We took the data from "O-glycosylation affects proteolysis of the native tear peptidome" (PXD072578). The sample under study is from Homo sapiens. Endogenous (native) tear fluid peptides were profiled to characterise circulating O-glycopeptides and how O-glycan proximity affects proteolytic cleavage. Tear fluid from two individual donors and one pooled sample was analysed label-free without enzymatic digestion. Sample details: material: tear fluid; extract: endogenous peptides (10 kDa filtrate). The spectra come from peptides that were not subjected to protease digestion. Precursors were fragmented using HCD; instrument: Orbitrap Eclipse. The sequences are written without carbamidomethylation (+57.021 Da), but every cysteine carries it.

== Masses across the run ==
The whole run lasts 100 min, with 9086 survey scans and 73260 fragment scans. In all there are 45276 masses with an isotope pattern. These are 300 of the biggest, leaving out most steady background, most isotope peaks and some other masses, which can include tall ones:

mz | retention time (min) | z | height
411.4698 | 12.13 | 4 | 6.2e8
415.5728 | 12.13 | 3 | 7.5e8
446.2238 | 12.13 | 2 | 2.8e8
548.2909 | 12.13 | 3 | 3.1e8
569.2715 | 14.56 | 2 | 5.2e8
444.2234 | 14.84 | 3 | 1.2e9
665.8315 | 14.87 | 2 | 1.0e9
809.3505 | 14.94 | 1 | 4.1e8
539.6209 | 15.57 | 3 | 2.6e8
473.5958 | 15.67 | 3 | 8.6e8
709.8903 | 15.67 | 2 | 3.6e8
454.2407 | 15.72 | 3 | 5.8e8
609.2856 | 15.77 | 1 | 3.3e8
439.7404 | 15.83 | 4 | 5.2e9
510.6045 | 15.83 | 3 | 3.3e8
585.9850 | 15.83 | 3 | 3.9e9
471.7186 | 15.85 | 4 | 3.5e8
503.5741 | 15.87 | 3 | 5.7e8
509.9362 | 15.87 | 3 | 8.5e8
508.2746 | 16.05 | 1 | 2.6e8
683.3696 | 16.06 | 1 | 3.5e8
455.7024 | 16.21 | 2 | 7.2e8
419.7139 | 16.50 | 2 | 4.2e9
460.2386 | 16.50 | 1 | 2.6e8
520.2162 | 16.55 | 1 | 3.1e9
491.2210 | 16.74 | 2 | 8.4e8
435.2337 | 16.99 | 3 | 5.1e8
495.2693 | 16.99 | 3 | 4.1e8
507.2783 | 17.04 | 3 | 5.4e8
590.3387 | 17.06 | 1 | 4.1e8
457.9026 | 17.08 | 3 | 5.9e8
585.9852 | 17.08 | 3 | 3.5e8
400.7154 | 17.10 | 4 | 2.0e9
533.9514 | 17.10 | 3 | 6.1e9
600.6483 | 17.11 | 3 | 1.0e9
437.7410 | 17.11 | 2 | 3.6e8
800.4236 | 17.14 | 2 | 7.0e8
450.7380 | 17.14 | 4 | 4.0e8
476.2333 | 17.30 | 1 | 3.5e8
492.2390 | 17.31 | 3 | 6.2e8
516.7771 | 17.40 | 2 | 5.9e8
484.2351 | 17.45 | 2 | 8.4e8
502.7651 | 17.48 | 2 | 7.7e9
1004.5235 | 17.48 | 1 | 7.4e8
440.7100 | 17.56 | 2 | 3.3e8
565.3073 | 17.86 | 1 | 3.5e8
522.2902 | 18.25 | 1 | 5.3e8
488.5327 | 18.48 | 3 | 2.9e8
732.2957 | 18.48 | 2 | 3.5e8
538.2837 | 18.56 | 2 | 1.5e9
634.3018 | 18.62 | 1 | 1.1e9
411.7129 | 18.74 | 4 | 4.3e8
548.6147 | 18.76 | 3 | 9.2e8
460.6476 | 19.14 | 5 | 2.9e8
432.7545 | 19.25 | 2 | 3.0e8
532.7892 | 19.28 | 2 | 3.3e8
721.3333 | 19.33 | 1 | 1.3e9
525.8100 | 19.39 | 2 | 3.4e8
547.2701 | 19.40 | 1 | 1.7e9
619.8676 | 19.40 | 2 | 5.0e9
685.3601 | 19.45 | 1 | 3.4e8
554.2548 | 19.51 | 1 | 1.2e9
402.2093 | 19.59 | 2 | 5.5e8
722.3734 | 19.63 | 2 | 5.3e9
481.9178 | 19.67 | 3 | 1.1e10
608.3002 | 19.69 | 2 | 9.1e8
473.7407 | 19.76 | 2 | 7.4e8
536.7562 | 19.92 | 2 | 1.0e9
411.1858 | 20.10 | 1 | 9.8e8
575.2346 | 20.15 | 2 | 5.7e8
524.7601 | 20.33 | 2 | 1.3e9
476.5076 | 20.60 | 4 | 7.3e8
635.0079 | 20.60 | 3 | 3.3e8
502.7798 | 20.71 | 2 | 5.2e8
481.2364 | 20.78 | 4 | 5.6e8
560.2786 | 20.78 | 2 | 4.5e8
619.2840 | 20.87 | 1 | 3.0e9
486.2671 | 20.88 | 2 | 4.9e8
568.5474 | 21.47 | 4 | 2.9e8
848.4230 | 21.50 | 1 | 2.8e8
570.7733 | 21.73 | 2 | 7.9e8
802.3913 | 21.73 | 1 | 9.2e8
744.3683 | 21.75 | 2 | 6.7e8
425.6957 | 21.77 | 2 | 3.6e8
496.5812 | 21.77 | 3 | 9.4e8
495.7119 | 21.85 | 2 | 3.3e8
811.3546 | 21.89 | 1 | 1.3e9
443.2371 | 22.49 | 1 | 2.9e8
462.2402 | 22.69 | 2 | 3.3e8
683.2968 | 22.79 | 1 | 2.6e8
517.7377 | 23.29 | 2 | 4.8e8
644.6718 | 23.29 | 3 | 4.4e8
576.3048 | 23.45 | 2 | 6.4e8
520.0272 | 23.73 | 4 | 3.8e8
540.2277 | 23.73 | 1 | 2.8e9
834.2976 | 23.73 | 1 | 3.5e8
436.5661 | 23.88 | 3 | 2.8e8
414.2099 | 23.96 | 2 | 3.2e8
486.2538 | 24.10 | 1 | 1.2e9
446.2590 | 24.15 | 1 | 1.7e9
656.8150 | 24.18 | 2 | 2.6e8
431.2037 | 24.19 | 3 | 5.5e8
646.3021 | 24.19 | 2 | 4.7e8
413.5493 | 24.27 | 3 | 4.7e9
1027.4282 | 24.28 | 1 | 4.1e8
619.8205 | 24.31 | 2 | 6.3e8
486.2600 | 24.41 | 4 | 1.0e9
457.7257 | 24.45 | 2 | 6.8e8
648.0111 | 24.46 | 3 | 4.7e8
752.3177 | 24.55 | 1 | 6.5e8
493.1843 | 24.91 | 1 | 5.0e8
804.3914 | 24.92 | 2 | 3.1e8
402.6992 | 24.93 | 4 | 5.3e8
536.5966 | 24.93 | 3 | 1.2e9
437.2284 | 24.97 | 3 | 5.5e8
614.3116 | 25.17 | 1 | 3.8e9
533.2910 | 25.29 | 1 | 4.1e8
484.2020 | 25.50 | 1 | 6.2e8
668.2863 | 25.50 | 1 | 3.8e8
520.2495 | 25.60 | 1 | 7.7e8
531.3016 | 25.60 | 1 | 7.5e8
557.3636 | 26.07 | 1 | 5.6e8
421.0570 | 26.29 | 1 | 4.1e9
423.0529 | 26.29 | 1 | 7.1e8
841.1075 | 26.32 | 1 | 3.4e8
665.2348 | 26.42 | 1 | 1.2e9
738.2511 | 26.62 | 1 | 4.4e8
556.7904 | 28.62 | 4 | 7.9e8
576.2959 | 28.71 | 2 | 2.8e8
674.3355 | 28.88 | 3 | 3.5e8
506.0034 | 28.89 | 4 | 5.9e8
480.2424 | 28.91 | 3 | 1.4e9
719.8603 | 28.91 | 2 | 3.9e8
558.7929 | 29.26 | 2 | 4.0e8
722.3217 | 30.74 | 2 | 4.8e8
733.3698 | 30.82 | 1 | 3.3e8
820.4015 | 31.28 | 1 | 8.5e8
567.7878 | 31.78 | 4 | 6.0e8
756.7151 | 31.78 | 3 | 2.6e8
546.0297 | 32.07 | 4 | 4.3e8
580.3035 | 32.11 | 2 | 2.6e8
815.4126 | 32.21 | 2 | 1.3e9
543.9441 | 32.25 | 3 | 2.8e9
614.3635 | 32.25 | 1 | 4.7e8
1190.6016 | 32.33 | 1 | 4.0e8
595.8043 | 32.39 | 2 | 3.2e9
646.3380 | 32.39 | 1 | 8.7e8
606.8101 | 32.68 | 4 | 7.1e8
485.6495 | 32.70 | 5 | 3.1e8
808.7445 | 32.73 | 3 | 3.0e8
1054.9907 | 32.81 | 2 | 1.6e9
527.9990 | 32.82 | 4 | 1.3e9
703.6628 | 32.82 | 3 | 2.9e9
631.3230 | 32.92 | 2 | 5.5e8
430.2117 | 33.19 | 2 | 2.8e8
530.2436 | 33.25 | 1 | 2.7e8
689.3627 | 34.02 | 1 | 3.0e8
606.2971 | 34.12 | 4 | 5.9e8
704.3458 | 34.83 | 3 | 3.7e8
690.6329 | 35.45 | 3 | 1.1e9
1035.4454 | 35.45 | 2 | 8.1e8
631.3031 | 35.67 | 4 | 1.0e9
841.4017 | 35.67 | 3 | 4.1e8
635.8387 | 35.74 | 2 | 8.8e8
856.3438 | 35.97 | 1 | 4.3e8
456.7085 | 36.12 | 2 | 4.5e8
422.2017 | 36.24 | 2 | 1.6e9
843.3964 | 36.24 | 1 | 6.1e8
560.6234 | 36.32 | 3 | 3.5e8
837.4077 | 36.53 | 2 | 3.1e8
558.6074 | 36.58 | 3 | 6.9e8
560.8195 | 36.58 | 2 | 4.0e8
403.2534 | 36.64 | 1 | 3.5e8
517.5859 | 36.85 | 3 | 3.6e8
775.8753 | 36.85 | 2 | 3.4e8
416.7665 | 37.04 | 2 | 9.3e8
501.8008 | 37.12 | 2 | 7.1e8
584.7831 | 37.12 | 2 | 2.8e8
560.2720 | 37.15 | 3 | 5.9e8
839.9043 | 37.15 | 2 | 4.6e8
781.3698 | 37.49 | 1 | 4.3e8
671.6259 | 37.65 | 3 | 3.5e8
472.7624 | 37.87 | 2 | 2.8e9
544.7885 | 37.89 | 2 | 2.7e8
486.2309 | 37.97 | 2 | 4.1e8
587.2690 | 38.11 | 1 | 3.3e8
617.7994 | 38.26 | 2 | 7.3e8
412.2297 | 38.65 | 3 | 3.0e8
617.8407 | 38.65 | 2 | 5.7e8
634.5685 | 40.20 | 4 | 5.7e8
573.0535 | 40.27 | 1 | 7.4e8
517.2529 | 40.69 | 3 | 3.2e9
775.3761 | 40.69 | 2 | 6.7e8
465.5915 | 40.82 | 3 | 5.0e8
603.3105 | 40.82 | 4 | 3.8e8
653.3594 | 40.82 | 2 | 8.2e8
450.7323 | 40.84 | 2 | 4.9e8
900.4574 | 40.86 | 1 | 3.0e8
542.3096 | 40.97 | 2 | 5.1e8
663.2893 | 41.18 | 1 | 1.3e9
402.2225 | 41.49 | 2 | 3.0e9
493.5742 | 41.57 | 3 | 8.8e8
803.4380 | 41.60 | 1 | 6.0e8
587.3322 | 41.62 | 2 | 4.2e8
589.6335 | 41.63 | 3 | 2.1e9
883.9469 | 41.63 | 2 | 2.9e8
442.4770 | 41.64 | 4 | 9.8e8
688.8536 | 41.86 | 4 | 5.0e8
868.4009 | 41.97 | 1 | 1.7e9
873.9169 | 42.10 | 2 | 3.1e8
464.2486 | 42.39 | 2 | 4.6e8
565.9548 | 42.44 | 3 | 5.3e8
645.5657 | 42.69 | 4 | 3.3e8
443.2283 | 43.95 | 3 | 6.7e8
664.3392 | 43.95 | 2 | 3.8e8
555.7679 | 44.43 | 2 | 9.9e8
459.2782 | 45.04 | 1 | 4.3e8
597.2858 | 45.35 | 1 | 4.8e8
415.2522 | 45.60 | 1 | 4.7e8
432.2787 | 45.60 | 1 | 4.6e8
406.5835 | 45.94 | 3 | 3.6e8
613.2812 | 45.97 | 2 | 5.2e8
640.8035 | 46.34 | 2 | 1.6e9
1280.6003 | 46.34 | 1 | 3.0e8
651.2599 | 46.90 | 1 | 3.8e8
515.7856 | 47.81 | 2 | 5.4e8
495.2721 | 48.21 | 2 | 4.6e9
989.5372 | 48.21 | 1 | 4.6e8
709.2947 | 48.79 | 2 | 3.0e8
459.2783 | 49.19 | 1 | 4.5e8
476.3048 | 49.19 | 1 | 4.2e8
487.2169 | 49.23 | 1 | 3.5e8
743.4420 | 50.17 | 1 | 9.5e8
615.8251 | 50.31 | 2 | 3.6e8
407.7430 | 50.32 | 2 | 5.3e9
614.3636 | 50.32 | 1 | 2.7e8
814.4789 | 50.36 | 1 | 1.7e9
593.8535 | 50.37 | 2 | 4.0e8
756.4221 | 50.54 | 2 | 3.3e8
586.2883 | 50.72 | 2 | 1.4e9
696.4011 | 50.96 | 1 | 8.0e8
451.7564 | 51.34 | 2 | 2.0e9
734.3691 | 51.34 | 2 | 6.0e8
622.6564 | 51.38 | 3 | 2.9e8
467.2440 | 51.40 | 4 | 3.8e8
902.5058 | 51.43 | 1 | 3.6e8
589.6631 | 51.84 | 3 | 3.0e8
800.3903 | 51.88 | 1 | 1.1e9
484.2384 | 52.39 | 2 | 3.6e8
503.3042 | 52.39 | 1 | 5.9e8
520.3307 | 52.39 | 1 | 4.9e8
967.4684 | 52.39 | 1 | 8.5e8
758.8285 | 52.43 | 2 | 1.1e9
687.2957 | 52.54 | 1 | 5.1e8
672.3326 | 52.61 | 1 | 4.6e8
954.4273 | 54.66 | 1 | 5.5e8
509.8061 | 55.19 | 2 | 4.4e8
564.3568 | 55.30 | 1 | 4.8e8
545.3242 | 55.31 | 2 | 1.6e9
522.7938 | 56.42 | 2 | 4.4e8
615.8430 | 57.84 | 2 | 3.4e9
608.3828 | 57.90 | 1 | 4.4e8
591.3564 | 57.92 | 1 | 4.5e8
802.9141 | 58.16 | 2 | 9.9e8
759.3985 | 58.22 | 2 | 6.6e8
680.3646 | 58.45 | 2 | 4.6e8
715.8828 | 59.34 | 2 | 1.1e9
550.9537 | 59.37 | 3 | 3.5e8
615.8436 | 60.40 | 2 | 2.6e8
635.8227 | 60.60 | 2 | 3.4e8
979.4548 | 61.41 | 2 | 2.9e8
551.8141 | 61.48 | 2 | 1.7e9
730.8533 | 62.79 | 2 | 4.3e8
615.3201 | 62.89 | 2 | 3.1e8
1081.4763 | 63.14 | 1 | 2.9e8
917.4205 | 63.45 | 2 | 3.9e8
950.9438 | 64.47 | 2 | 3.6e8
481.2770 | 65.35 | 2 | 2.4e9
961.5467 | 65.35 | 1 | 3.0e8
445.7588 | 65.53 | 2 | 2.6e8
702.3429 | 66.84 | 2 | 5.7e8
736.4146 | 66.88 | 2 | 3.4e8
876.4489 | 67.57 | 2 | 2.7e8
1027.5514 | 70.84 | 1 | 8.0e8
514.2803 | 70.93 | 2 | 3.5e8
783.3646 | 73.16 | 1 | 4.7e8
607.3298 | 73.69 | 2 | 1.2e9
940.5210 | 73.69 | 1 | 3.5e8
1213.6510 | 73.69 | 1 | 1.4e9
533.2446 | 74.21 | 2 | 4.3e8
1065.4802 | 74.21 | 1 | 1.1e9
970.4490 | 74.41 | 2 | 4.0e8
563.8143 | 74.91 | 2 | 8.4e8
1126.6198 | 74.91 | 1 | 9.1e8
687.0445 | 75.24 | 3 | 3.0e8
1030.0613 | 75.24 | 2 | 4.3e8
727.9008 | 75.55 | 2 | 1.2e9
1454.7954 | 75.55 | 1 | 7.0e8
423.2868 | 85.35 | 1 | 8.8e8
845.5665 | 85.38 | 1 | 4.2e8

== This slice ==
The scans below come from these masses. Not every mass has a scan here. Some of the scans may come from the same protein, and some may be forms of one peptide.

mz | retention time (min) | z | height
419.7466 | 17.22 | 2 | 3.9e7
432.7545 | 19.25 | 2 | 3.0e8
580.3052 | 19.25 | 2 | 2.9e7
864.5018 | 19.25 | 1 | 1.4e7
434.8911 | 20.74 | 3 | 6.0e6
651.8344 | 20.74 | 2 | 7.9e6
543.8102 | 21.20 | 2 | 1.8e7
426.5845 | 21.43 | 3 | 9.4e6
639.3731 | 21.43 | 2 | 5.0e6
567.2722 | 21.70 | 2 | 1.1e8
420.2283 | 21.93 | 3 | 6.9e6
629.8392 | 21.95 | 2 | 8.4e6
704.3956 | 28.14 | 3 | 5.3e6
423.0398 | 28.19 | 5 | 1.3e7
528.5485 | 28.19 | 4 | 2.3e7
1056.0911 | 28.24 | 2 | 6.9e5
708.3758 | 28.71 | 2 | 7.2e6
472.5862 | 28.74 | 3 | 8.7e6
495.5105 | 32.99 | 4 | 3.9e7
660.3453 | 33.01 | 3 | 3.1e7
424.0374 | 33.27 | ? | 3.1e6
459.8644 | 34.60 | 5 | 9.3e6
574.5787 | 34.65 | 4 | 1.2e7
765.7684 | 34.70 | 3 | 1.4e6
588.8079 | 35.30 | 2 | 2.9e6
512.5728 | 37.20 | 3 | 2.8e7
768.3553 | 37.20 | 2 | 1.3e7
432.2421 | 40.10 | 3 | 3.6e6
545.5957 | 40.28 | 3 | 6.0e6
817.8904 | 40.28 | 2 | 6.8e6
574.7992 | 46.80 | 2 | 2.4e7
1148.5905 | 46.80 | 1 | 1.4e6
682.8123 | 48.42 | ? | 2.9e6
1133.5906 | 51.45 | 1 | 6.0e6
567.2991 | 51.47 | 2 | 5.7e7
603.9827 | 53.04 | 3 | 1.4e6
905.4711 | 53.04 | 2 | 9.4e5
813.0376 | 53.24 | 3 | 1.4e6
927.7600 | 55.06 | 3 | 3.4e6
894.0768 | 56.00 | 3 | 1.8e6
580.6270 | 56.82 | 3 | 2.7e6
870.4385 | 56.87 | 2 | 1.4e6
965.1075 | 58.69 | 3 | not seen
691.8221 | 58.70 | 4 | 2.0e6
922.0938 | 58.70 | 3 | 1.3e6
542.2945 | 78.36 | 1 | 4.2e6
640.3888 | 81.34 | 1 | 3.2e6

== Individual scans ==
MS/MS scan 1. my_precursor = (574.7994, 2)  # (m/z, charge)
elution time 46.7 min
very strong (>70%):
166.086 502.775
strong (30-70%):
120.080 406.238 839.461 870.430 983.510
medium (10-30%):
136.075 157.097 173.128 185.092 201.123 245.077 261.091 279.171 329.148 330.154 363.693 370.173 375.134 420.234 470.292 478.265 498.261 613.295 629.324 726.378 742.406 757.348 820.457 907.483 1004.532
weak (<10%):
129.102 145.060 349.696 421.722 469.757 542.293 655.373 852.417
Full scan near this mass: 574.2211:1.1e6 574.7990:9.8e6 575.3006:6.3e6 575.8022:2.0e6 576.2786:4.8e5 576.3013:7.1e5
Interpretation: GSPSGQKDLLF [99%]
Peaks accounted for: Imm-F 120.080, b2 145.060, internal-SP-CO 157.097, y1 166.086, internal-SP 185.092, y2 279.171, b4 329.148, b8-H2O++ 370.173, y9++ 502.775, internal-PSGQKD 613.295, b8 757.348, y7 820.457, b9-H2O 852.417, b9 870.430, y8 907.483, b10 983.510, y9 1004.532

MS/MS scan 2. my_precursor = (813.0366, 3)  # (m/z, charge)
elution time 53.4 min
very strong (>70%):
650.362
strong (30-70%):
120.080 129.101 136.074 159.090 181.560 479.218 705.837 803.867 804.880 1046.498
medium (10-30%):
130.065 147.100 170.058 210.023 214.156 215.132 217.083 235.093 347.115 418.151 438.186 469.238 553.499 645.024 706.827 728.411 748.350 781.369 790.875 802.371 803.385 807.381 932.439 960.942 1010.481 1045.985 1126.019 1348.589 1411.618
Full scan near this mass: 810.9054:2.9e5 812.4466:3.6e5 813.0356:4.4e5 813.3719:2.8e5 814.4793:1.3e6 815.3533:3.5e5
Interpretation: WCAVGEQELRKCNQWSGLSE [90%]
Peaks accounted for: Imm-W 159.090, y2-H2O 217.083, y2 235.093, b2 347.115, b3 418.151, b13-H2O++ 807.381, y15++ 932.439, y16++ 960.942, y17++ 1010.481, y18++ 1045.985, y19++ 1126.019

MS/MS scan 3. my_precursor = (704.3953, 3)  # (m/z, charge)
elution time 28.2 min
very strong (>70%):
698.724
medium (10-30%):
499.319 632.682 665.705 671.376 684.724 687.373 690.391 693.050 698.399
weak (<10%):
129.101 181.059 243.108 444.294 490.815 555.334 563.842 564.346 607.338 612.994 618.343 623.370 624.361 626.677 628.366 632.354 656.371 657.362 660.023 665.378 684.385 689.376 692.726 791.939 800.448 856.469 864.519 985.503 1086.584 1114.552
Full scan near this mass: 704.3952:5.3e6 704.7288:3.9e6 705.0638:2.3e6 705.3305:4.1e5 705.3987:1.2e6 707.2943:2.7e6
Interpretation: QNLRKSEEEVAARRARVV [90%]
Peaks accounted for: b2 243.108, y4 444.294, y9-NH3++ 490.815, y9++ 499.319, y10-NH3++ 555.334, y10++ 563.842, y10++ isotope 564.346, b5-NH3 623.370, y11++ 628.366, y12-NH3++ 684.385, precursor-H2O+++ 698.399, precursor-NH3+++ 698.724, y14-NH3++ 791.939, y14++ 800.448, b7 856.469, b8 985.503, b9 1114.552

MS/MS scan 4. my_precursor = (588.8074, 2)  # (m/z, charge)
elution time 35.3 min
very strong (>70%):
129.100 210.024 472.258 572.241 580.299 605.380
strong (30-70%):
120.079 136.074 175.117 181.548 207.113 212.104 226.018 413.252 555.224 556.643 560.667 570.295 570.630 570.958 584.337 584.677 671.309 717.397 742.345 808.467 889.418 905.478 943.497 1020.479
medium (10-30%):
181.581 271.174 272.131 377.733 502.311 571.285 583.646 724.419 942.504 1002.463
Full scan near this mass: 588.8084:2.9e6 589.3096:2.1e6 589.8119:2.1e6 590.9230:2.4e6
Interpretation: RDGAGDVAFIR [99%]
Peaks accounted for: Imm-F 120.079, y1 175.117, y2-NH3 271.174, b2 272.131, b6-NH3 555.224, b6 572.241, precursor-NH3++ 580.299, y5 605.380, b7 671.309, b8 742.345, b9 889.418, y9 905.478

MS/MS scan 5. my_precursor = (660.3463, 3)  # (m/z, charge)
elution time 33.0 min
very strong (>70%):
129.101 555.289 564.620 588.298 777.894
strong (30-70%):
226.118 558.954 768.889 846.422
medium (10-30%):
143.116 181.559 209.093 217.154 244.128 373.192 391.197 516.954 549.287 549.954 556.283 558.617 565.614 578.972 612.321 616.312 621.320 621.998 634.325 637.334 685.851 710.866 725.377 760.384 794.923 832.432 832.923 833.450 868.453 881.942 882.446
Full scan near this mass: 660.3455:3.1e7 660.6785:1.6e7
Interpretation: DKFKDCHLARVPSHAVV [90%]
Peaks accounted for: y2 217.154, b2-H2O 226.118, b2 244.128, b3 391.197, b5-H2O 616.312, b11++ 685.851, b12-H2O++ 725.377, b13-H2O++ 768.889, b13++ 777.894, y14++ 794.923, b14++ 846.422, y15++ 868.453, b15++ 881.942, b15++ isotope 882.446

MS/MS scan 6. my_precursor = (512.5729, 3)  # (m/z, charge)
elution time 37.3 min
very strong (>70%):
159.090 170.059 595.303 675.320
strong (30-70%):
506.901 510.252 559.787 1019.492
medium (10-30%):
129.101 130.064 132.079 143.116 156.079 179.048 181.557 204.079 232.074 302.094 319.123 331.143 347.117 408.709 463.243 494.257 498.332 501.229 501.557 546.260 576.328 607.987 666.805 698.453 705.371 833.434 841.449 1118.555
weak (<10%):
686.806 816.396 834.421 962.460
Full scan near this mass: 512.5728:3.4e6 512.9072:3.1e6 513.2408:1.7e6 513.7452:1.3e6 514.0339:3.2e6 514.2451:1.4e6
Relative to scan 2, the neutral mass is about 901.39 Da lighter. The peaks in common include that scan's b2. Moved by the same mass, divided by the ion's charge: scan 2's y16++ to 510.252 (y8++ here), y17++ to 559.787 (y9++ here), y18++ to 595.303 (y10++ here), y19++ to 675.320 (y11++ here).
Interpretation: WCAVGEQELRKC [99%]
Peaks accounted for: Imm-W 159.090, y1 179.048, internal-CA-CO 204.079, internal-CA 232.074, a2 319.123, internal-CAV 331.143, b2 347.117, y6-NH3++ 408.709, y3 463.243, precursor-NH3+++ 506.901, y8++ 510.252, y9++ 559.787, y4 576.328, y10++ 595.303, y11-NH3++ 666.805, y11++ 675.320, y5 705.371, y6-NH3 816.396, y6 833.434, y7 962.460, y8 1019.492, y9 1118.555

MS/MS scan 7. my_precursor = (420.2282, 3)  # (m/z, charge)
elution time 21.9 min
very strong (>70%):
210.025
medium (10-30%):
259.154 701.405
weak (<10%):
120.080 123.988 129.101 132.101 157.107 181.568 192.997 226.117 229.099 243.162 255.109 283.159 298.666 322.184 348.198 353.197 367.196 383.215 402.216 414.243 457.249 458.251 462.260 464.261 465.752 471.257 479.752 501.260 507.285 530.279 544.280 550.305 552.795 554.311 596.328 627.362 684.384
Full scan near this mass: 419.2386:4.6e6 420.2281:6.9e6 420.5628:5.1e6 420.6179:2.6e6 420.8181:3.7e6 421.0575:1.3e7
Interpretation: VARSVNGKEDAI [90%]
Peaks accounted for: y1 132.101, b4 414.243, b9-H2O++ 462.260, b9++ 471.257, b6 627.362, b7 684.384

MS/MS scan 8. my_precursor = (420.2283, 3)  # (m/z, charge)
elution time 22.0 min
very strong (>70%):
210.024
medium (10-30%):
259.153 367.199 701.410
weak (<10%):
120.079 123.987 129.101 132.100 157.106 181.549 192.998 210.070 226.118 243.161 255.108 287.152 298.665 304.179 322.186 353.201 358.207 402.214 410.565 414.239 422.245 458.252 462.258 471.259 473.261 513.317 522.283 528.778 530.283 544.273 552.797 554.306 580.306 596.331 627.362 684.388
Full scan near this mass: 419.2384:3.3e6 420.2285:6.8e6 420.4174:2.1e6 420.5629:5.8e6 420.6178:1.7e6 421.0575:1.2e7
Same precursor as scan 7 and at about the same time. Shared peaks include scan 7's b4, b6, b7, b9++ and y1.
Interpretation: VARSVNGKEDAI [99%]
Peaks accounted for: y1 132.100, b4 414.239, b9-H2O++ 462.258, b9++ 471.259, b5 513.317, b10++ 528.778, y11++ 580.306, b6 627.362, b7 684.388

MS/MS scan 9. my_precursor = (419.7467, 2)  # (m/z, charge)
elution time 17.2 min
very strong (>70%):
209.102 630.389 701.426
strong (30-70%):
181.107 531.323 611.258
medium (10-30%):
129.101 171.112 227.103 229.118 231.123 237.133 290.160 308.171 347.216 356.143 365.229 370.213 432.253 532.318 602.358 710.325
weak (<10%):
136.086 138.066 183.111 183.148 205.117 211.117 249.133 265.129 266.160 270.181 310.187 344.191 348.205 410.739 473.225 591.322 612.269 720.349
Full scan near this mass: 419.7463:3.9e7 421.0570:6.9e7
Interpretation: HAVVARSV [95%]
Peaks accounted for: internal-AV 171.112, a2 181.107, y2 205.117, b2 209.102, internal-AVV 270.181, b3-H2O 290.160, b3 308.171, y3-NH3 344.191, precursor-H2O++ 410.739, y4 432.253, y5 531.323, y6 630.389, y7 701.426

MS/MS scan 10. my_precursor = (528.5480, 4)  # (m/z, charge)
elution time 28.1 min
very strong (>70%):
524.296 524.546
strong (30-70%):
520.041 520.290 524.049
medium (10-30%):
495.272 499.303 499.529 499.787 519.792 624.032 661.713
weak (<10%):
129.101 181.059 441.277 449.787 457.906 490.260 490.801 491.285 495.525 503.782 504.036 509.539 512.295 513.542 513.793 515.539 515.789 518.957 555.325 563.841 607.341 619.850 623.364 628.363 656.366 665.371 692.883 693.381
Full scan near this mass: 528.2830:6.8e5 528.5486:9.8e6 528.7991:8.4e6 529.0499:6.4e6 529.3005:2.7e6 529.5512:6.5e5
Interpretation: QNLRKSEEEVAARRARVV [90%]
Peaks accounted for: y8-NH3++ 441.277, y8++ 449.787, b4-NH3 495.272, b4 512.295, precursor-H2O++++ 524.049, precursor-NH3++++ 524.296, precursor-NH3++++ isotope 524.546, y10-NH3++ 555.325, y10++ 563.841, y11-NH3++ 619.850, b5-NH3 623.364, y11++ 628.363, y17+++ 661.713, b17+++ 665.371, y12++ 692.883

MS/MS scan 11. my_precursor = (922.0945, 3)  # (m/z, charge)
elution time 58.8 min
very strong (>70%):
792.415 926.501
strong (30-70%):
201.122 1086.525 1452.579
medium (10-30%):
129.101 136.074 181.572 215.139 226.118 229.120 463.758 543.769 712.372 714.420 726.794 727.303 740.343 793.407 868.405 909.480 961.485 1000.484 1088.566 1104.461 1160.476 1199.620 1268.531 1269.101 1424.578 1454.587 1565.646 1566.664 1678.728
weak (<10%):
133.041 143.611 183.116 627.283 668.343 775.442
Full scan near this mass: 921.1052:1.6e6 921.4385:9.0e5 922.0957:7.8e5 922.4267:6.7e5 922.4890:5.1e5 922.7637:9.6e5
Interpretation: DLSDEAERDEYELLCPDNTRKPV [90%]
Peaks accounted for: Imm-C(cam) 133.041, Imm-Y 136.074, a2 201.122, y2 215.139, b2 229.120, y8++ 463.758, y9++ 543.769, y12-H2O++ 712.372, y6 714.420, b12++ 726.794, y8-NH3 909.480, y8 926.501, y9 1086.525, b10 1160.476, y10 1199.620, a12 1424.578, b12 1452.579, b13 1565.646, b14 1678.728

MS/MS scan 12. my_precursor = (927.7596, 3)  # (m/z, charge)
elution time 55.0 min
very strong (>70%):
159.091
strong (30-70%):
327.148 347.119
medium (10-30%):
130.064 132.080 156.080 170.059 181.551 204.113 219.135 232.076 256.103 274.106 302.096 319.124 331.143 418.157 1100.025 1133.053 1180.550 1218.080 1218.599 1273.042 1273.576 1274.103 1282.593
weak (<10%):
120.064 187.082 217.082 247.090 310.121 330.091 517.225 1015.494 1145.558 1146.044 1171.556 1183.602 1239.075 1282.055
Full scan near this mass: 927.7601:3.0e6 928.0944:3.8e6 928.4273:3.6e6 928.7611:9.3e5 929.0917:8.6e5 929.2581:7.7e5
Compared with scan 2, this peptide measures about 344.17 Da heavier. The peaks in common include scan 2's b2 and b3. Moved by the same mass, divided by the ion's charge: scan 2's y18++ to 1218.080 (y22++ here).
Interpretation: WCAVGEQELRKCNQWSGLSEGSVT [60%]; else none of these [40%]
Peaks accounted for: y1 120.064, Imm-W 159.091, internal-SE 217.082, y2 219.135, internal-CA 232.076, internal-SEG 274.106, a2 319.124, internal-CAV 331.143, b2 347.119, b3 418.157, b4 517.225, y20++ 1133.053, y22++ 1218.080, b22-NH3++ 1273.576, b22++ 1282.055

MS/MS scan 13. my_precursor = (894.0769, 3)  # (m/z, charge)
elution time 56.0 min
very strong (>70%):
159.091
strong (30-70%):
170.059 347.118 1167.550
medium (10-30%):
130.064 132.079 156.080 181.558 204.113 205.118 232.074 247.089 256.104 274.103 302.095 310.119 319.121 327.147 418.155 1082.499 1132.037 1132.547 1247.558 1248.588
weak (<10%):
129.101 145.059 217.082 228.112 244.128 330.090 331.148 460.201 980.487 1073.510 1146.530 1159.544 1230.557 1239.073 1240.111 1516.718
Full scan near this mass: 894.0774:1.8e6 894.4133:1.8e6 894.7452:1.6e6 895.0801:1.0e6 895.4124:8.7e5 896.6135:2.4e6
Against scan 2, the neutral mass is about 243.12 Da heavier. Shared peaks include that scan's b2 and b3. Shifted by that mass, divided by the ion's charge: scan 2's y16++ to 1082.499 (y19++ here), y17++ to 1132.037 (y20++ here), y18++ to 1167.550 (y21++ here), y19++ to 1247.558 (y22++ here).
Interpretation: WCAVGEQELRKCNQWSGLSEGSV [60%]; else none of these [40%]
Peaks accounted for: internal-SG 145.059, Imm-W 159.091, y2 205.118, internal-SE 217.082, internal-CA 232.074, y3-H2O 244.128, internal-SEG 274.103, a2 319.121, b2 347.118, b3 418.155, y5-H2O 460.201, y17-H2O++ 980.487, y19-H2O++ 1073.510, y19++ 1082.499, y20++ 1132.037, y20++ isotope 1132.547, y21++ 1167.550, y22-NH3++ 1239.073, y22++ 1247.558

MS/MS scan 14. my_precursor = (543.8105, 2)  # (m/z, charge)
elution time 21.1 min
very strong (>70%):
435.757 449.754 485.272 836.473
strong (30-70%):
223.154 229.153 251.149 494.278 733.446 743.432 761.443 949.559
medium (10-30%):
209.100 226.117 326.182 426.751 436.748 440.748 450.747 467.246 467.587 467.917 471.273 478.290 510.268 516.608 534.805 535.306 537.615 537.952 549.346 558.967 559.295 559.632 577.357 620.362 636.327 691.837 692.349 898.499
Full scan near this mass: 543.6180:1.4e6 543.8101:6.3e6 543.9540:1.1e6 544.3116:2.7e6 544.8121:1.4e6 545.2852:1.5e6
Interpretation: HLARVPSHAV [99%]
Peaks accounted for: a2 223.154, b2 251.149, y3 326.182, b8-H2O++ 440.748, b8++ 449.754, b4 478.290, b9++ 485.272, y5 510.268, precursor-H2O++ 534.805, precursor-H2O++ isotope 535.306, b5 577.357, a7 733.446, b7-H2O 743.432, b7 761.443, y8 836.473, b8 898.499, y9 949.559

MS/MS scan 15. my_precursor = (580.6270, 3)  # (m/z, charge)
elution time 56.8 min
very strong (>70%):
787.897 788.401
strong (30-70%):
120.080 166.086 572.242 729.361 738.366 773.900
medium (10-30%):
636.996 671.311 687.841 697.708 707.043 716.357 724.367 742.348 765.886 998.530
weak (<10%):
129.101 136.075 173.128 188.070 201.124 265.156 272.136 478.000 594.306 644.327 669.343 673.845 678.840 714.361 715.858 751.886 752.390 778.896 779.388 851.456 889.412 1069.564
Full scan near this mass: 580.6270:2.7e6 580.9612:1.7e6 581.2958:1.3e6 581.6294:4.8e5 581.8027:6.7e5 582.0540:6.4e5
Against scan 4, this peptide measures about 563.26 Da heavier. Shared peaks include that scan's b2, b6, b7, b8 and b9. Moved by the same mass: scan 4's y1 to 738.366 (y6 here).
Interpretation: RDGAGDVAFIRESTVF [99%]
Peaks accounted for: Imm-F 120.080, y1 166.086, internal-TV-CO 173.128, internal-TV 201.124, y2 265.156, b2 272.136, b6 572.242, b12++ 644.327, b7 671.311, b13-H2O++ 678.840, b13++ 687.841, b14-H2O++ 729.361, y6 738.366, b8 742.348, b15-H2O++ 778.896, b15-NH3++ 779.388, b15++ 787.897, b15++ isotope 788.401, y7 851.456, b9 889.412, y8 998.530, y9 1069.564

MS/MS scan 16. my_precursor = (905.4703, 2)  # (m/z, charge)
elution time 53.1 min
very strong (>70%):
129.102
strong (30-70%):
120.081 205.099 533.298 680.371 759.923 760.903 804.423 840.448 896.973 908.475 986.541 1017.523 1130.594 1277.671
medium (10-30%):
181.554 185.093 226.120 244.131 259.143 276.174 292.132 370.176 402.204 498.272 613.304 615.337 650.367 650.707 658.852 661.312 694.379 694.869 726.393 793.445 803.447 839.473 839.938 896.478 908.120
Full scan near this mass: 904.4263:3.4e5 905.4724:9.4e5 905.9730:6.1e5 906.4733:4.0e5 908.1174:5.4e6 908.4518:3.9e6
Interpretation: FGSPSGQKDLLFKDSAI [90%]
Peaks accounted for: Imm-F 120.081, internal-SP 185.093, b2 205.099, internal-KD 244.131, internal-FK 276.174, b3 292.132, internal-PSGQ 370.176, internal-KDSA 402.204, internal-PSGQK 498.272, y5 533.298, internal-PSGQKD 613.304, b7 661.312, y6 680.371, b13-H2O++ 694.379, b13-NH3++ 694.869, y14++ 759.923, b14++ 760.903, y7 793.445, y15++ 803.447, b15++ 804.423, b16++ 839.938, precursor-H2O++ 896.478, precursor-NH3++ 896.973, b10 1017.523, b11 1130.594, b12 1277.671

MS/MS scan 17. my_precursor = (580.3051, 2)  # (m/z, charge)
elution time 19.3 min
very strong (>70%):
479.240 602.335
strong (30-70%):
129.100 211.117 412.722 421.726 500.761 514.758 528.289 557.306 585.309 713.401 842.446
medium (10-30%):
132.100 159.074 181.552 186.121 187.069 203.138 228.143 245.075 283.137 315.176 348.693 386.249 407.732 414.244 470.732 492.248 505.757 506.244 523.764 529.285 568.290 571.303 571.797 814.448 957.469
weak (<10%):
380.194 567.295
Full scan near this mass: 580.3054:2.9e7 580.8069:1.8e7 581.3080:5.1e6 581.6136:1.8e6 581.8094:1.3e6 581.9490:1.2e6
Compared with scan 7, the neutral mass is about 99.07 Da lighter. Recurring here: that scan's y1. Shifted by that mass, divided by the ion's charge: that scan's b4 to 315.176 (b3 here), b6 to 528.289 (b5 here), b7 to 585.309 (b6 here), b9++ to 421.726 (b8++ here).
Interpretation: ARSVNGKEDAI [99%]
Peaks accounted for: y1 132.100, internal-DA-CO 159.074, internal-GK 186.121, internal-DA 187.069, y2 203.138, b2-NH3 211.117, b2 228.143, internal-ED 245.075, b3 315.176, b7-NH3++ 348.693, a4 386.249, b8-H2O++ 412.722, b4 414.244, b8++ 421.726, b9++ 479.240, b10-H2O++ 505.757, b10-NH3++ 506.244, b10++ 514.758, b5 528.289, b6-H2O 567.295, precursor-H2O++ 571.303, precursor-NH3++ 571.797, b6 585.309, b7 713.401, a8 814.448, b8 842.446, b9 957.469

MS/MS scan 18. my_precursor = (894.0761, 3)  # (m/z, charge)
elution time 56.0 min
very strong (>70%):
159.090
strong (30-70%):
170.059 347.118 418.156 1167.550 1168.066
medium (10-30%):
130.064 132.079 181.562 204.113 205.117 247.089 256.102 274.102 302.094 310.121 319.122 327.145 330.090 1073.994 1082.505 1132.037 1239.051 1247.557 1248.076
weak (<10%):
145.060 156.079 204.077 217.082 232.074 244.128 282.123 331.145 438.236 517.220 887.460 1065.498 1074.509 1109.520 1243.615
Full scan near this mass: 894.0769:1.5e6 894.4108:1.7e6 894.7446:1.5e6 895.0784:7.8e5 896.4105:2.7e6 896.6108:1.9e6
Against scan 2, this peptide measures about 243.12 Da heavier. Shared peaks include scan 2's b2 and b3. Moved by the same mass, divided by the ion's charge: that scan's y16++ to 1082.505 (y19++ here), y17++ to 1132.037 (y20++ here), y18++ to 1167.550 (y21++ here), y19++ to 1247.557 (y22++ here).
Interpretation: WCAVGEQELRKCNQWSGLSEGSV [60%]; else none of these [40%]
Peaks accounted for: internal-SG 145.060, Imm-W 159.090, y2 205.117, internal-SE 217.082, internal-CA 232.074, y3-H2O 244.128, internal-SEG 274.102, a2 319.122, b2 347.118, b3 418.156, b4 517.220, y19-NH3++ 1073.994, y19++ 1082.505, y20++ 1132.037, y21++ 1167.550, y22-NH3++ 1239.051, y22++ 1247.557

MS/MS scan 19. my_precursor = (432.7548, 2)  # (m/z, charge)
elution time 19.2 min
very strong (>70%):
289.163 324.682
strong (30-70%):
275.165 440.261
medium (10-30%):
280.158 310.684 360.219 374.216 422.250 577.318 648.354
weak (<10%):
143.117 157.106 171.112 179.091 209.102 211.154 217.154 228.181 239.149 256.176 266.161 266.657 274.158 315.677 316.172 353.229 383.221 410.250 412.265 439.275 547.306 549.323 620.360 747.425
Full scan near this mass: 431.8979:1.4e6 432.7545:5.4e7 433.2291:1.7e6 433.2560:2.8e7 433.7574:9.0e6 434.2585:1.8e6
Compared with scan 5, this peptide measures about 1114.52 Da lighter. The peaks in common include that scan's y2. Shifted by that mass, divided by the ion's charge: that scan's b14++ to 289.163 (b5++ here), b15++ to 324.682 (b6++ here).
Interpretation: RVPSHAVV [99%]
Peaks accounted for: internal-AV-CO 143.117, internal-AV 171.112, internal-HA 209.102, y2 217.154, a2 228.181, b2-NH3 239.149, b2 256.176, b5-H2O++ 280.158, b5++ 289.163, b6-H2O++ 315.677, b6-NH3++ 316.172, b6++ 324.682, b3 353.229, b7++ 374.216, a4 412.265, b4-H2O 422.250, b4 440.261, a5 549.323, b5 577.318, a6 620.360, b6 648.354, b7 747.425

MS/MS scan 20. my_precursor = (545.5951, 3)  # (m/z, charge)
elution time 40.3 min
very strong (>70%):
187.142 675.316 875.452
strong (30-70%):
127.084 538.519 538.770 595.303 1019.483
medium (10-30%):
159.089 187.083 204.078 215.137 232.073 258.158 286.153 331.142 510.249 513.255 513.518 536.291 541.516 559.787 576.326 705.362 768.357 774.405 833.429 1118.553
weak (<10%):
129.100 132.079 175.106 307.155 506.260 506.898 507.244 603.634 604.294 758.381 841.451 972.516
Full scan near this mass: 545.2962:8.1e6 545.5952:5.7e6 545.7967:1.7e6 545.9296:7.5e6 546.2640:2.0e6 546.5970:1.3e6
Relative to scan 6, the neutral mass is about 99.07 Da heavier. Recurring here: that scan's y5, y6, y8, y8++, y9, y9++, y10++ and y11++.
Interpretation: VWCAVGEQELRKC [99%]
Peaks accounted for: Imm-W 159.089, a2 258.158, b2 286.153, internal-CAV 331.142, y8++ 510.249, y9++ 559.787, y4 576.326, y10++ 595.303, y11++ 675.316, y5 705.362, y12++ 768.357, y6 833.429, y8 1019.483, y9 1118.553

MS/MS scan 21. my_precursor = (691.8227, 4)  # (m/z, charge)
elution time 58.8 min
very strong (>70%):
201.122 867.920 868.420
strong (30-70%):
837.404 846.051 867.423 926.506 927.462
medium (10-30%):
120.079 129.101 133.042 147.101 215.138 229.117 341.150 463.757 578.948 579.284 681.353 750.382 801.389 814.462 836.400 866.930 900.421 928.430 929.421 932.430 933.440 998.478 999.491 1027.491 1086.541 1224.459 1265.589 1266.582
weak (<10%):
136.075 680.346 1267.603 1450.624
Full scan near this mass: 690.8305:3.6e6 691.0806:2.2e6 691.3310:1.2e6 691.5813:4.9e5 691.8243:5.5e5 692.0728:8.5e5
Same neutral mass as scan 11, at another charge and at about the same time. The peaks in common include that scan's b2, y2, y8, y8++ and y9.
Interpretation: DLSDEAERDEYELLCPDNTRKPV [60%]; else none of these [40%]
Peaks accounted for: Imm-C(cam) 133.042, Imm-Y 136.075, a2 201.122, y2 215.138, b2 229.117, y8++ 463.757, y21+++ 846.051, y14++ 867.423, y14++ isotope 867.920, y14++ 2nd isotope 868.420, y8 926.506, y9 1086.541, b21-H2O++ 1266.582

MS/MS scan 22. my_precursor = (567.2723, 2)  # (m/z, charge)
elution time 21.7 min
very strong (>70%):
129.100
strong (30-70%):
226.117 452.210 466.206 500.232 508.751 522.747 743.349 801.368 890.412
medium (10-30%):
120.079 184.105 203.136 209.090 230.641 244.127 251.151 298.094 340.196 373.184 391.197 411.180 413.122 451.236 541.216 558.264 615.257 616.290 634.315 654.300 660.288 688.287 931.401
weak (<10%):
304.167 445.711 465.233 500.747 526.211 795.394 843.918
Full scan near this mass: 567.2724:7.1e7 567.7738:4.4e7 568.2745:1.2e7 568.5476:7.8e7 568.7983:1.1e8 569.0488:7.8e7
Against scan 5, this peptide measures about 845.49 Da lighter. The peaks in common include scan 5's b2 and b3. Moved by the same mass, divided by the ion's charge: that scan's y15++ to 445.711 (y7++ here).
Interpretation: DKFKDCHLA [99%]
Peaks accounted for: Imm-F 120.079, y2 203.136, b2-H2O 226.117, b2 244.127, internal-HL 251.151, internal-CH 298.094, y3 340.196, b3-H2O 373.184, b3 391.197, internal-CHL 411.180, internal-DCH 413.122, y7++ 445.711, b7++ 466.206, y4 500.232, y8-H2O++ 500.747, b8++ 522.747, internal-KDCH 541.216, precursor-H2O++ 558.264, y5 615.257, b5 634.315, y6 743.349, y7 890.412, b7 931.401

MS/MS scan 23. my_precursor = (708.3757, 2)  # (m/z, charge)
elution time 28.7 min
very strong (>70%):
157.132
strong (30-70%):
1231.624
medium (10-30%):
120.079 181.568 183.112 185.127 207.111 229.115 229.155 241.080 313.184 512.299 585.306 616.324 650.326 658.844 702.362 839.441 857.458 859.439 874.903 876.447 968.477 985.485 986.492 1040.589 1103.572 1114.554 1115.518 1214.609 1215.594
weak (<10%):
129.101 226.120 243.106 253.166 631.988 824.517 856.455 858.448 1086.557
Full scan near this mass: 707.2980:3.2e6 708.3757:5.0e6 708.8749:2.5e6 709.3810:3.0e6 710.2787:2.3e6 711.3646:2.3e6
Interpretation: AIQNLRKSEEEV [99%]
Peaks accounted for: a2 157.132, b2 185.127, y2-H2O 229.115, b3 313.184, internal-QNLR 512.299, b10++ 585.306, y10++ 616.324, b7 824.517, y7-H2O 858.448, y7 876.447, b9 1040.589, y9-NH3 1086.557, y9 1103.572, y10-NH3 1214.609, y10 1231.624

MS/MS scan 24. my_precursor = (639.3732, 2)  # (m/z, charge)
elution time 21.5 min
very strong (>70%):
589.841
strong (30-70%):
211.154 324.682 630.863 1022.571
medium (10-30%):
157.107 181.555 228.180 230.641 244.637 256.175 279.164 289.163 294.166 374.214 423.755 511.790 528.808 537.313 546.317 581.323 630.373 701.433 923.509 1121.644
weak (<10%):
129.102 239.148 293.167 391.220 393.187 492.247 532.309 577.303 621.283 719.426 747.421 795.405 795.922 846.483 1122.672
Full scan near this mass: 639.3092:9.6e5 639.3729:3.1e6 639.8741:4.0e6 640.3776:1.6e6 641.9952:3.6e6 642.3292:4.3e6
Relative to scan 19, the neutral mass is about 413.24 Da heavier. Shared peaks include that scan's b2, b6++, b7 and b7++.
Interpretation: RVPSHAVVARSV [99%]
Peaks accounted for: a2 228.180, b2-NH3 239.148, b2 256.175, b6++ 324.682, b7++ 374.214, internal-PSHA 393.187, b8++ 423.755, y10++ 511.790, b10-NH3++ 528.808, b10++ 537.313, precursor-H2O++ 630.373, precursor-NH3++ 630.863, y7 701.433, a7 719.426, b7 747.421, b8 846.483, y10 1022.571, y11 1121.644

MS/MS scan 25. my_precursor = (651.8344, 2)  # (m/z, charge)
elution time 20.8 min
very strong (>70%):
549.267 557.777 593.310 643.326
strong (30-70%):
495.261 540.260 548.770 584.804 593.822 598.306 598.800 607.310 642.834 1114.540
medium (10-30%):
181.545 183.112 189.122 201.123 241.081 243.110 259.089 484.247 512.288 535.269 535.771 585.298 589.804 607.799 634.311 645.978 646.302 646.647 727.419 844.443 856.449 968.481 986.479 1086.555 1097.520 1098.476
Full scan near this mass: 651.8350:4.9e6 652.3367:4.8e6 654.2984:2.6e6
Against scan 3, the neutral mass is about 808.51 Da lighter. The peaks in common include that scan's b2, b7 and b9.
Interpretation: QNLRKSEEEVA [99%]
Peaks accounted for: y2 189.122, internal-EE-H2O 241.081, b2 243.110, internal-EE 259.089, b8-H2O++ 484.247, b4-NH3 495.261, b4 512.288, b9-H2O++ 548.770, b9-NH3++ 549.267, b9++ 557.777, b10-H2O++ 598.306, b10-NH3++ 598.800, b10++ 607.310, precursor-H2O++ 642.834, precursor-NH3++ 643.326, b6 727.419, b7 856.449, b8-NH3 968.481, a9 1086.555, b9-NH3 1097.520, b9 1114.540

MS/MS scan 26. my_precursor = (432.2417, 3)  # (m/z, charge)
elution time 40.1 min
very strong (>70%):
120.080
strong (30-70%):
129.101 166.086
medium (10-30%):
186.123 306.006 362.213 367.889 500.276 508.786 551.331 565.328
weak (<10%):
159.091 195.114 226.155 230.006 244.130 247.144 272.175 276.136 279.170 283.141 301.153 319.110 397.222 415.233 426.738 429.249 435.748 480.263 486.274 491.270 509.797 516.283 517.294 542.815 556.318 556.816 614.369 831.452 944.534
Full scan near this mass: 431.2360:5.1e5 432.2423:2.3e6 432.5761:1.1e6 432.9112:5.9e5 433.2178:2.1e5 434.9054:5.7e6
Interpretation: GKDKSPKFQLF [99%]
Peaks accounted for: Imm-F 120.080, y1 166.086, b2 186.123, internal-PK 226.155, internal-KD 244.130, internal-FQ 276.136, y2 279.170, b3-H2O 283.141, b3 301.153, b7-H2O++ 362.213, b4 429.249, b8-H2O++ 435.748, b9-NH3++ 500.276, b9++ 508.786, b5 516.283, b10-H2O++ 556.318, b10-NH3++ 556.816, b10++ 565.328, internal-PKFQL 614.369

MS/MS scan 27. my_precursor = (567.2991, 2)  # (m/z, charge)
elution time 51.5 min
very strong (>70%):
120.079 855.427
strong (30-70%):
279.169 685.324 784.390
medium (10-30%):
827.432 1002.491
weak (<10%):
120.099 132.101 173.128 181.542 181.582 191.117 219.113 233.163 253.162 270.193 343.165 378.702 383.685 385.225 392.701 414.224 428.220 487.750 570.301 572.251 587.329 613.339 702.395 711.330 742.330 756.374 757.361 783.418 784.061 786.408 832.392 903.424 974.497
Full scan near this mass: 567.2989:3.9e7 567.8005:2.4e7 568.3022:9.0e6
Interpretation: LRDGAGDVAFI [99%]
Peaks accounted for: Imm-F 120.079, y1 132.101, internal-AF-CO 191.117, internal-AF 219.113, b2-NH3 253.162, b2 270.193, y2 279.169, b7++ 343.165, b3 385.225, b8++ 392.701, b9++ 428.220, b6 570.301, b7 685.324, b8 784.390, a9 827.432, b9 855.427, a10 974.497, b10 1002.491

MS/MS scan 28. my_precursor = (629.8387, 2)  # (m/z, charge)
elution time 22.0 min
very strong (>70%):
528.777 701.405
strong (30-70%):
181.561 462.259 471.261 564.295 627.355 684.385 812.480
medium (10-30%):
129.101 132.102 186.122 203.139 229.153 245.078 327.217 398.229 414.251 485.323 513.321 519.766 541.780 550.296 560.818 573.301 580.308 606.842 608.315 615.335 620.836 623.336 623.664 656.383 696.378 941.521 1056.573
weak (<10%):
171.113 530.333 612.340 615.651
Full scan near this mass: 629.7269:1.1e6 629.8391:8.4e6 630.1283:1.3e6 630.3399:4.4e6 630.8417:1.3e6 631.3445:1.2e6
Same neutral mass as scan 7, at another charge and at about the same time. Shared peaks include that scan's b4, b6, b7, b9++ and y1.
Interpretation: VARSVNGKEDAI [99%]
Peaks accounted for: y1 132.102, b2 171.113, internal-GK 186.122, y2 203.139, internal-ED 245.078, b3 327.217, b8-NH3++ 398.229, b4 414.251, b9-H2O++ 462.259, b9++ 471.261, a5 485.323, b5 513.321, b10-H2O++ 519.766, b10++ 528.777, b11++ 564.295, y11++ 580.308, precursor-H2O++ 620.836, b6 627.355, a7 656.383, b7 684.385, b8 812.480, b9 941.521

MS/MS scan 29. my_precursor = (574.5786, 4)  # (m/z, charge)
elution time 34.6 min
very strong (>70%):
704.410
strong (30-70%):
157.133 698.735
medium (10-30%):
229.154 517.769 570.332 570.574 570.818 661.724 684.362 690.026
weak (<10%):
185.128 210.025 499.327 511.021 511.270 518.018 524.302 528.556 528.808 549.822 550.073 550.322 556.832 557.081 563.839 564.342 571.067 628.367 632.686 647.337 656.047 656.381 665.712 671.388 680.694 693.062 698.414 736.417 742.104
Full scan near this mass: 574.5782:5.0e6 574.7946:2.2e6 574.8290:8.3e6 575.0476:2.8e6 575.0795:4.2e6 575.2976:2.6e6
Compared with scan 3, the neutral mass is about 184.12 Da heavier. Recurring here: that scan's y9++, y10++ and y11++.
Interpretation: AIQNLRKSEEEVAARRARVV [90%]
Peaks accounted for: a2 157.133, b2 185.128, y9++ 499.327, y18++++ 528.556, y18++++ isotope 528.808, y19++++ 556.832, y19++++ isotope 557.081, y10++ 563.839, y10++ isotope 564.342, precursor-NH3++++ 570.332, y11++ 628.367, y17+++ 661.724, y12-NH3++ 684.362, y18+++ 704.410, y13++ 736.417, y19+++ 742.104

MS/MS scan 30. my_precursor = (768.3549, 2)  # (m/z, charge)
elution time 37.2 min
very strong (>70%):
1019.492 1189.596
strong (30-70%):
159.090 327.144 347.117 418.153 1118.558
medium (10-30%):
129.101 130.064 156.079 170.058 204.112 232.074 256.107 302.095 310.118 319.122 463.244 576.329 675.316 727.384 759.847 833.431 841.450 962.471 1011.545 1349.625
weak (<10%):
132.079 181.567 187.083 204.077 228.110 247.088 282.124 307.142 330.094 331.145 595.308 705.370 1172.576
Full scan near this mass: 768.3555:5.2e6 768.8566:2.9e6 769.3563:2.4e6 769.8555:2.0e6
The same neutral mass as scan 6, in a different charge state and at about the same time. Shared peaks include that scan's y4, y5, y6, y7, y8, y9, y10++ and y11++.
Interpretation: WCAVGEQELRKC [99%]
Peaks accounted for: Imm-W 159.090, internal-CA 232.074, y2 307.142, a2 319.122, internal-CAV 331.145, b2 347.117, b3 418.153, y3 463.244, y4 576.329, y10++ 595.308, y11++ 675.316, y5 705.370, precursor-NH3++ 759.847, y6 833.431, y7 962.471, y8 1019.492, y9 1118.558, y10-NH3 1172.576, y10 1189.596, y11 1349.625

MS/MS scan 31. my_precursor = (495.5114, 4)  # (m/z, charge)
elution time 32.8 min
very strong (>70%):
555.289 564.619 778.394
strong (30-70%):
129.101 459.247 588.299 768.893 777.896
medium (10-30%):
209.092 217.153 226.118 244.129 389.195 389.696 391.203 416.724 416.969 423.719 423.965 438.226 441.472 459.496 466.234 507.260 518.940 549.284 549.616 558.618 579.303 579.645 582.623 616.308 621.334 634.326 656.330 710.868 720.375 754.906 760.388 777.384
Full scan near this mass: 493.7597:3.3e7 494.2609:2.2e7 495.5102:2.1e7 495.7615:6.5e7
Same neutral mass as scan 5, at another charge and at about the same time. Recurring here: that scan's b2, b3, b13++ and y2.
Interpretation: DKFKDCHLARVPSHAVV [90%]
Peaks accounted for: y2 217.153, b2-H2O 226.118, b2 244.129, b3 391.203, b13+++ 518.940, b14+++ 564.619, y15+++ 579.303, b15+++ 588.299, b5-H2O 616.308, b5 634.326, b13-H2O++ 768.893, b13++ 777.896, b13++ isotope 778.394

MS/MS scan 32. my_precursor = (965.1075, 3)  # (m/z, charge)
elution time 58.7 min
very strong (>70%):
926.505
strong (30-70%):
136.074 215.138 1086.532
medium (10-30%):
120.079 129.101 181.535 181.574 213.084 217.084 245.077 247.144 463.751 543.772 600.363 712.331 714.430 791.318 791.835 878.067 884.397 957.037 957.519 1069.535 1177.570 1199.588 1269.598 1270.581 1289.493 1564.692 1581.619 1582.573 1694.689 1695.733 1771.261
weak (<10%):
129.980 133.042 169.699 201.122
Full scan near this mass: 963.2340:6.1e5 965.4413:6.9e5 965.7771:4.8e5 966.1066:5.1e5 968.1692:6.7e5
Against scan 11, the neutral mass is about 129.04 Da heavier. The peaks in common include scan 11's y2, y6, y8, y8++, y9 and y9++. Shifted by that mass, divided by the ion's charge: that scan's b10 to 1289.493 (b11 here), b12 to 1581.619 (b13 here), b12++ to 791.318 (b13++ here), b13 to 1694.689 (b14 here).
Interpretation: EDLSDEAERDEYELLCPDNTRKPV [90%]
Peaks accounted for: Imm-C(cam) 133.042, Imm-Y 136.074, internal-LS 201.122, y2 215.138, a2 217.084, b2 245.077, y8++ 463.751, y9++ 543.772, y6 714.430, b13++ 791.318, y8 926.505, y9 1086.532, b11 1289.493, b13 1581.619, b14 1694.689

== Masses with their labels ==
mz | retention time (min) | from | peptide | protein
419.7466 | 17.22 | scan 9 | HAVVARSV | LTF
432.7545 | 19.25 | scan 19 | RVPSHAVV | LTF
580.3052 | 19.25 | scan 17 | ARSVNGKEDAI | LTF
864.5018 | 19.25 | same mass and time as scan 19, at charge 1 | RVPSHAVV | LTF
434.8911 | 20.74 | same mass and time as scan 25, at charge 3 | QNLRKSEEEVA | LTF
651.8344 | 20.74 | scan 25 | QNLRKSEEEVA | LTF
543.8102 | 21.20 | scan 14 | HLARVPSHAV | LTF
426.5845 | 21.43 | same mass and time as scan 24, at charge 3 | RVPSHAVVARSV | LTF
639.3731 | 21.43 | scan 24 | RVPSHAVVARSV | LTF
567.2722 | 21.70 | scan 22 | DKFKDCHLA | LTF
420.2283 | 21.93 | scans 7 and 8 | VARSVNGKEDAI | LTF
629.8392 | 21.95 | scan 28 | VARSVNGKEDAI | LTF
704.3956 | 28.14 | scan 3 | QNLRKSEEEVAARRARVV | LTF
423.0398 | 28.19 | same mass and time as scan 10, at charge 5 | QNLRKSEEEVAARRARVV | LTF
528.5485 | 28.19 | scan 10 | QNLRKSEEEVAARRARVV | LTF
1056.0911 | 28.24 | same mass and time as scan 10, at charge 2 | QNLRKSEEEVAARRARVV | LTF
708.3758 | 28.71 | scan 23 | AIQNLRKSEEEV | LTF
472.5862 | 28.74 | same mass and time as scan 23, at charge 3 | AIQNLRKSEEEV | LTF
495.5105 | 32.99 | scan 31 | DKFKDCHLARVPSHAVV | LTF
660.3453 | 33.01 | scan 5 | DKFKDCHLARVPSHAVV | LTF
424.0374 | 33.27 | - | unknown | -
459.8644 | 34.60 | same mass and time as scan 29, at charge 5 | AIQNLRKSEEEVAARRARVV | LTF
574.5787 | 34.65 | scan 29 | AIQNLRKSEEEVAARRARVV | LTF
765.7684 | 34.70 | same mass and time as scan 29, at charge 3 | AIQNLRKSEEEVAARRARVV | LTF
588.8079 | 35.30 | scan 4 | RDGAGDVAFIR | LTF
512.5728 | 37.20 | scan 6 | WCAVGEQELRKC | LTF
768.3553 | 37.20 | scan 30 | WCAVGEQELRKC | LTF
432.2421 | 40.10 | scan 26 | GKDKSPKFQLF | LTF
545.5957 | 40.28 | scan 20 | VWCAVGEQELRKC | LTF
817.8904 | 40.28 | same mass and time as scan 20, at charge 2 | VWCAVGEQELRKC | LTF
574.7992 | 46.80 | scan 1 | GSPSGQKDLLF | LTF
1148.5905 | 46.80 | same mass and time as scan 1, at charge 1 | GSPSGQKDLLF | LTF
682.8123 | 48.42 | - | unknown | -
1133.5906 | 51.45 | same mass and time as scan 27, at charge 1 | LRDGAGDVAFI | LTF
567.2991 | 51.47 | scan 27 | LRDGAGDVAFI | LTF
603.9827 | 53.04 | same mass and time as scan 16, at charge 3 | FGSPSGQKDLLFKDSAI | LTF
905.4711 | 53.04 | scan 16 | FGSPSGQKDLLFKDSAI | LTF
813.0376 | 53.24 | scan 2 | WCAVGEQELRKCNQWSGLSE | LTF
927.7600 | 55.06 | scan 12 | WCAVGEQELRKCNQWSGLSEGSVT (uncertain) | LTF, if the peptide is right
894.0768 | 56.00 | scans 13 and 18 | WCAVGEQELRKCNQWSGLSEGSV (uncertain) | LTF, if the peptide is right
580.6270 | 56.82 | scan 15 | RDGAGDVAFIRESTVF | LTF
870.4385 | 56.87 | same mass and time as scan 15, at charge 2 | RDGAGDVAFIRESTVF | LTF
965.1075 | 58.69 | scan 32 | EDLSDEAERDEYELLCPDNTRKPV | LTF
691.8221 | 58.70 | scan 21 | DLSDEAERDEYELLCPDNTRKPV (uncertain) | LTF, if the peptide is right
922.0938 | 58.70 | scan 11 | DLSDEAERDEYELLCPDNTRKPV | LTF
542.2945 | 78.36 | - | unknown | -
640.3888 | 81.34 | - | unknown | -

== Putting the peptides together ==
- Scans 1, 2, 3, 4, 5, 6, 7, 8, 9, 10, 11, 14, 15, 16, 17, 19, 20, 22, 23, 24, 25, 26, 27, 28, 29, 30, 31 and 32: 23 peptides of Lactotransferrin (LTF, P02788). These scans cover residues 218-286, 298-324 and 346-385 of its 710 residues. Scans 12, 13, 18 and 21 may belong here too.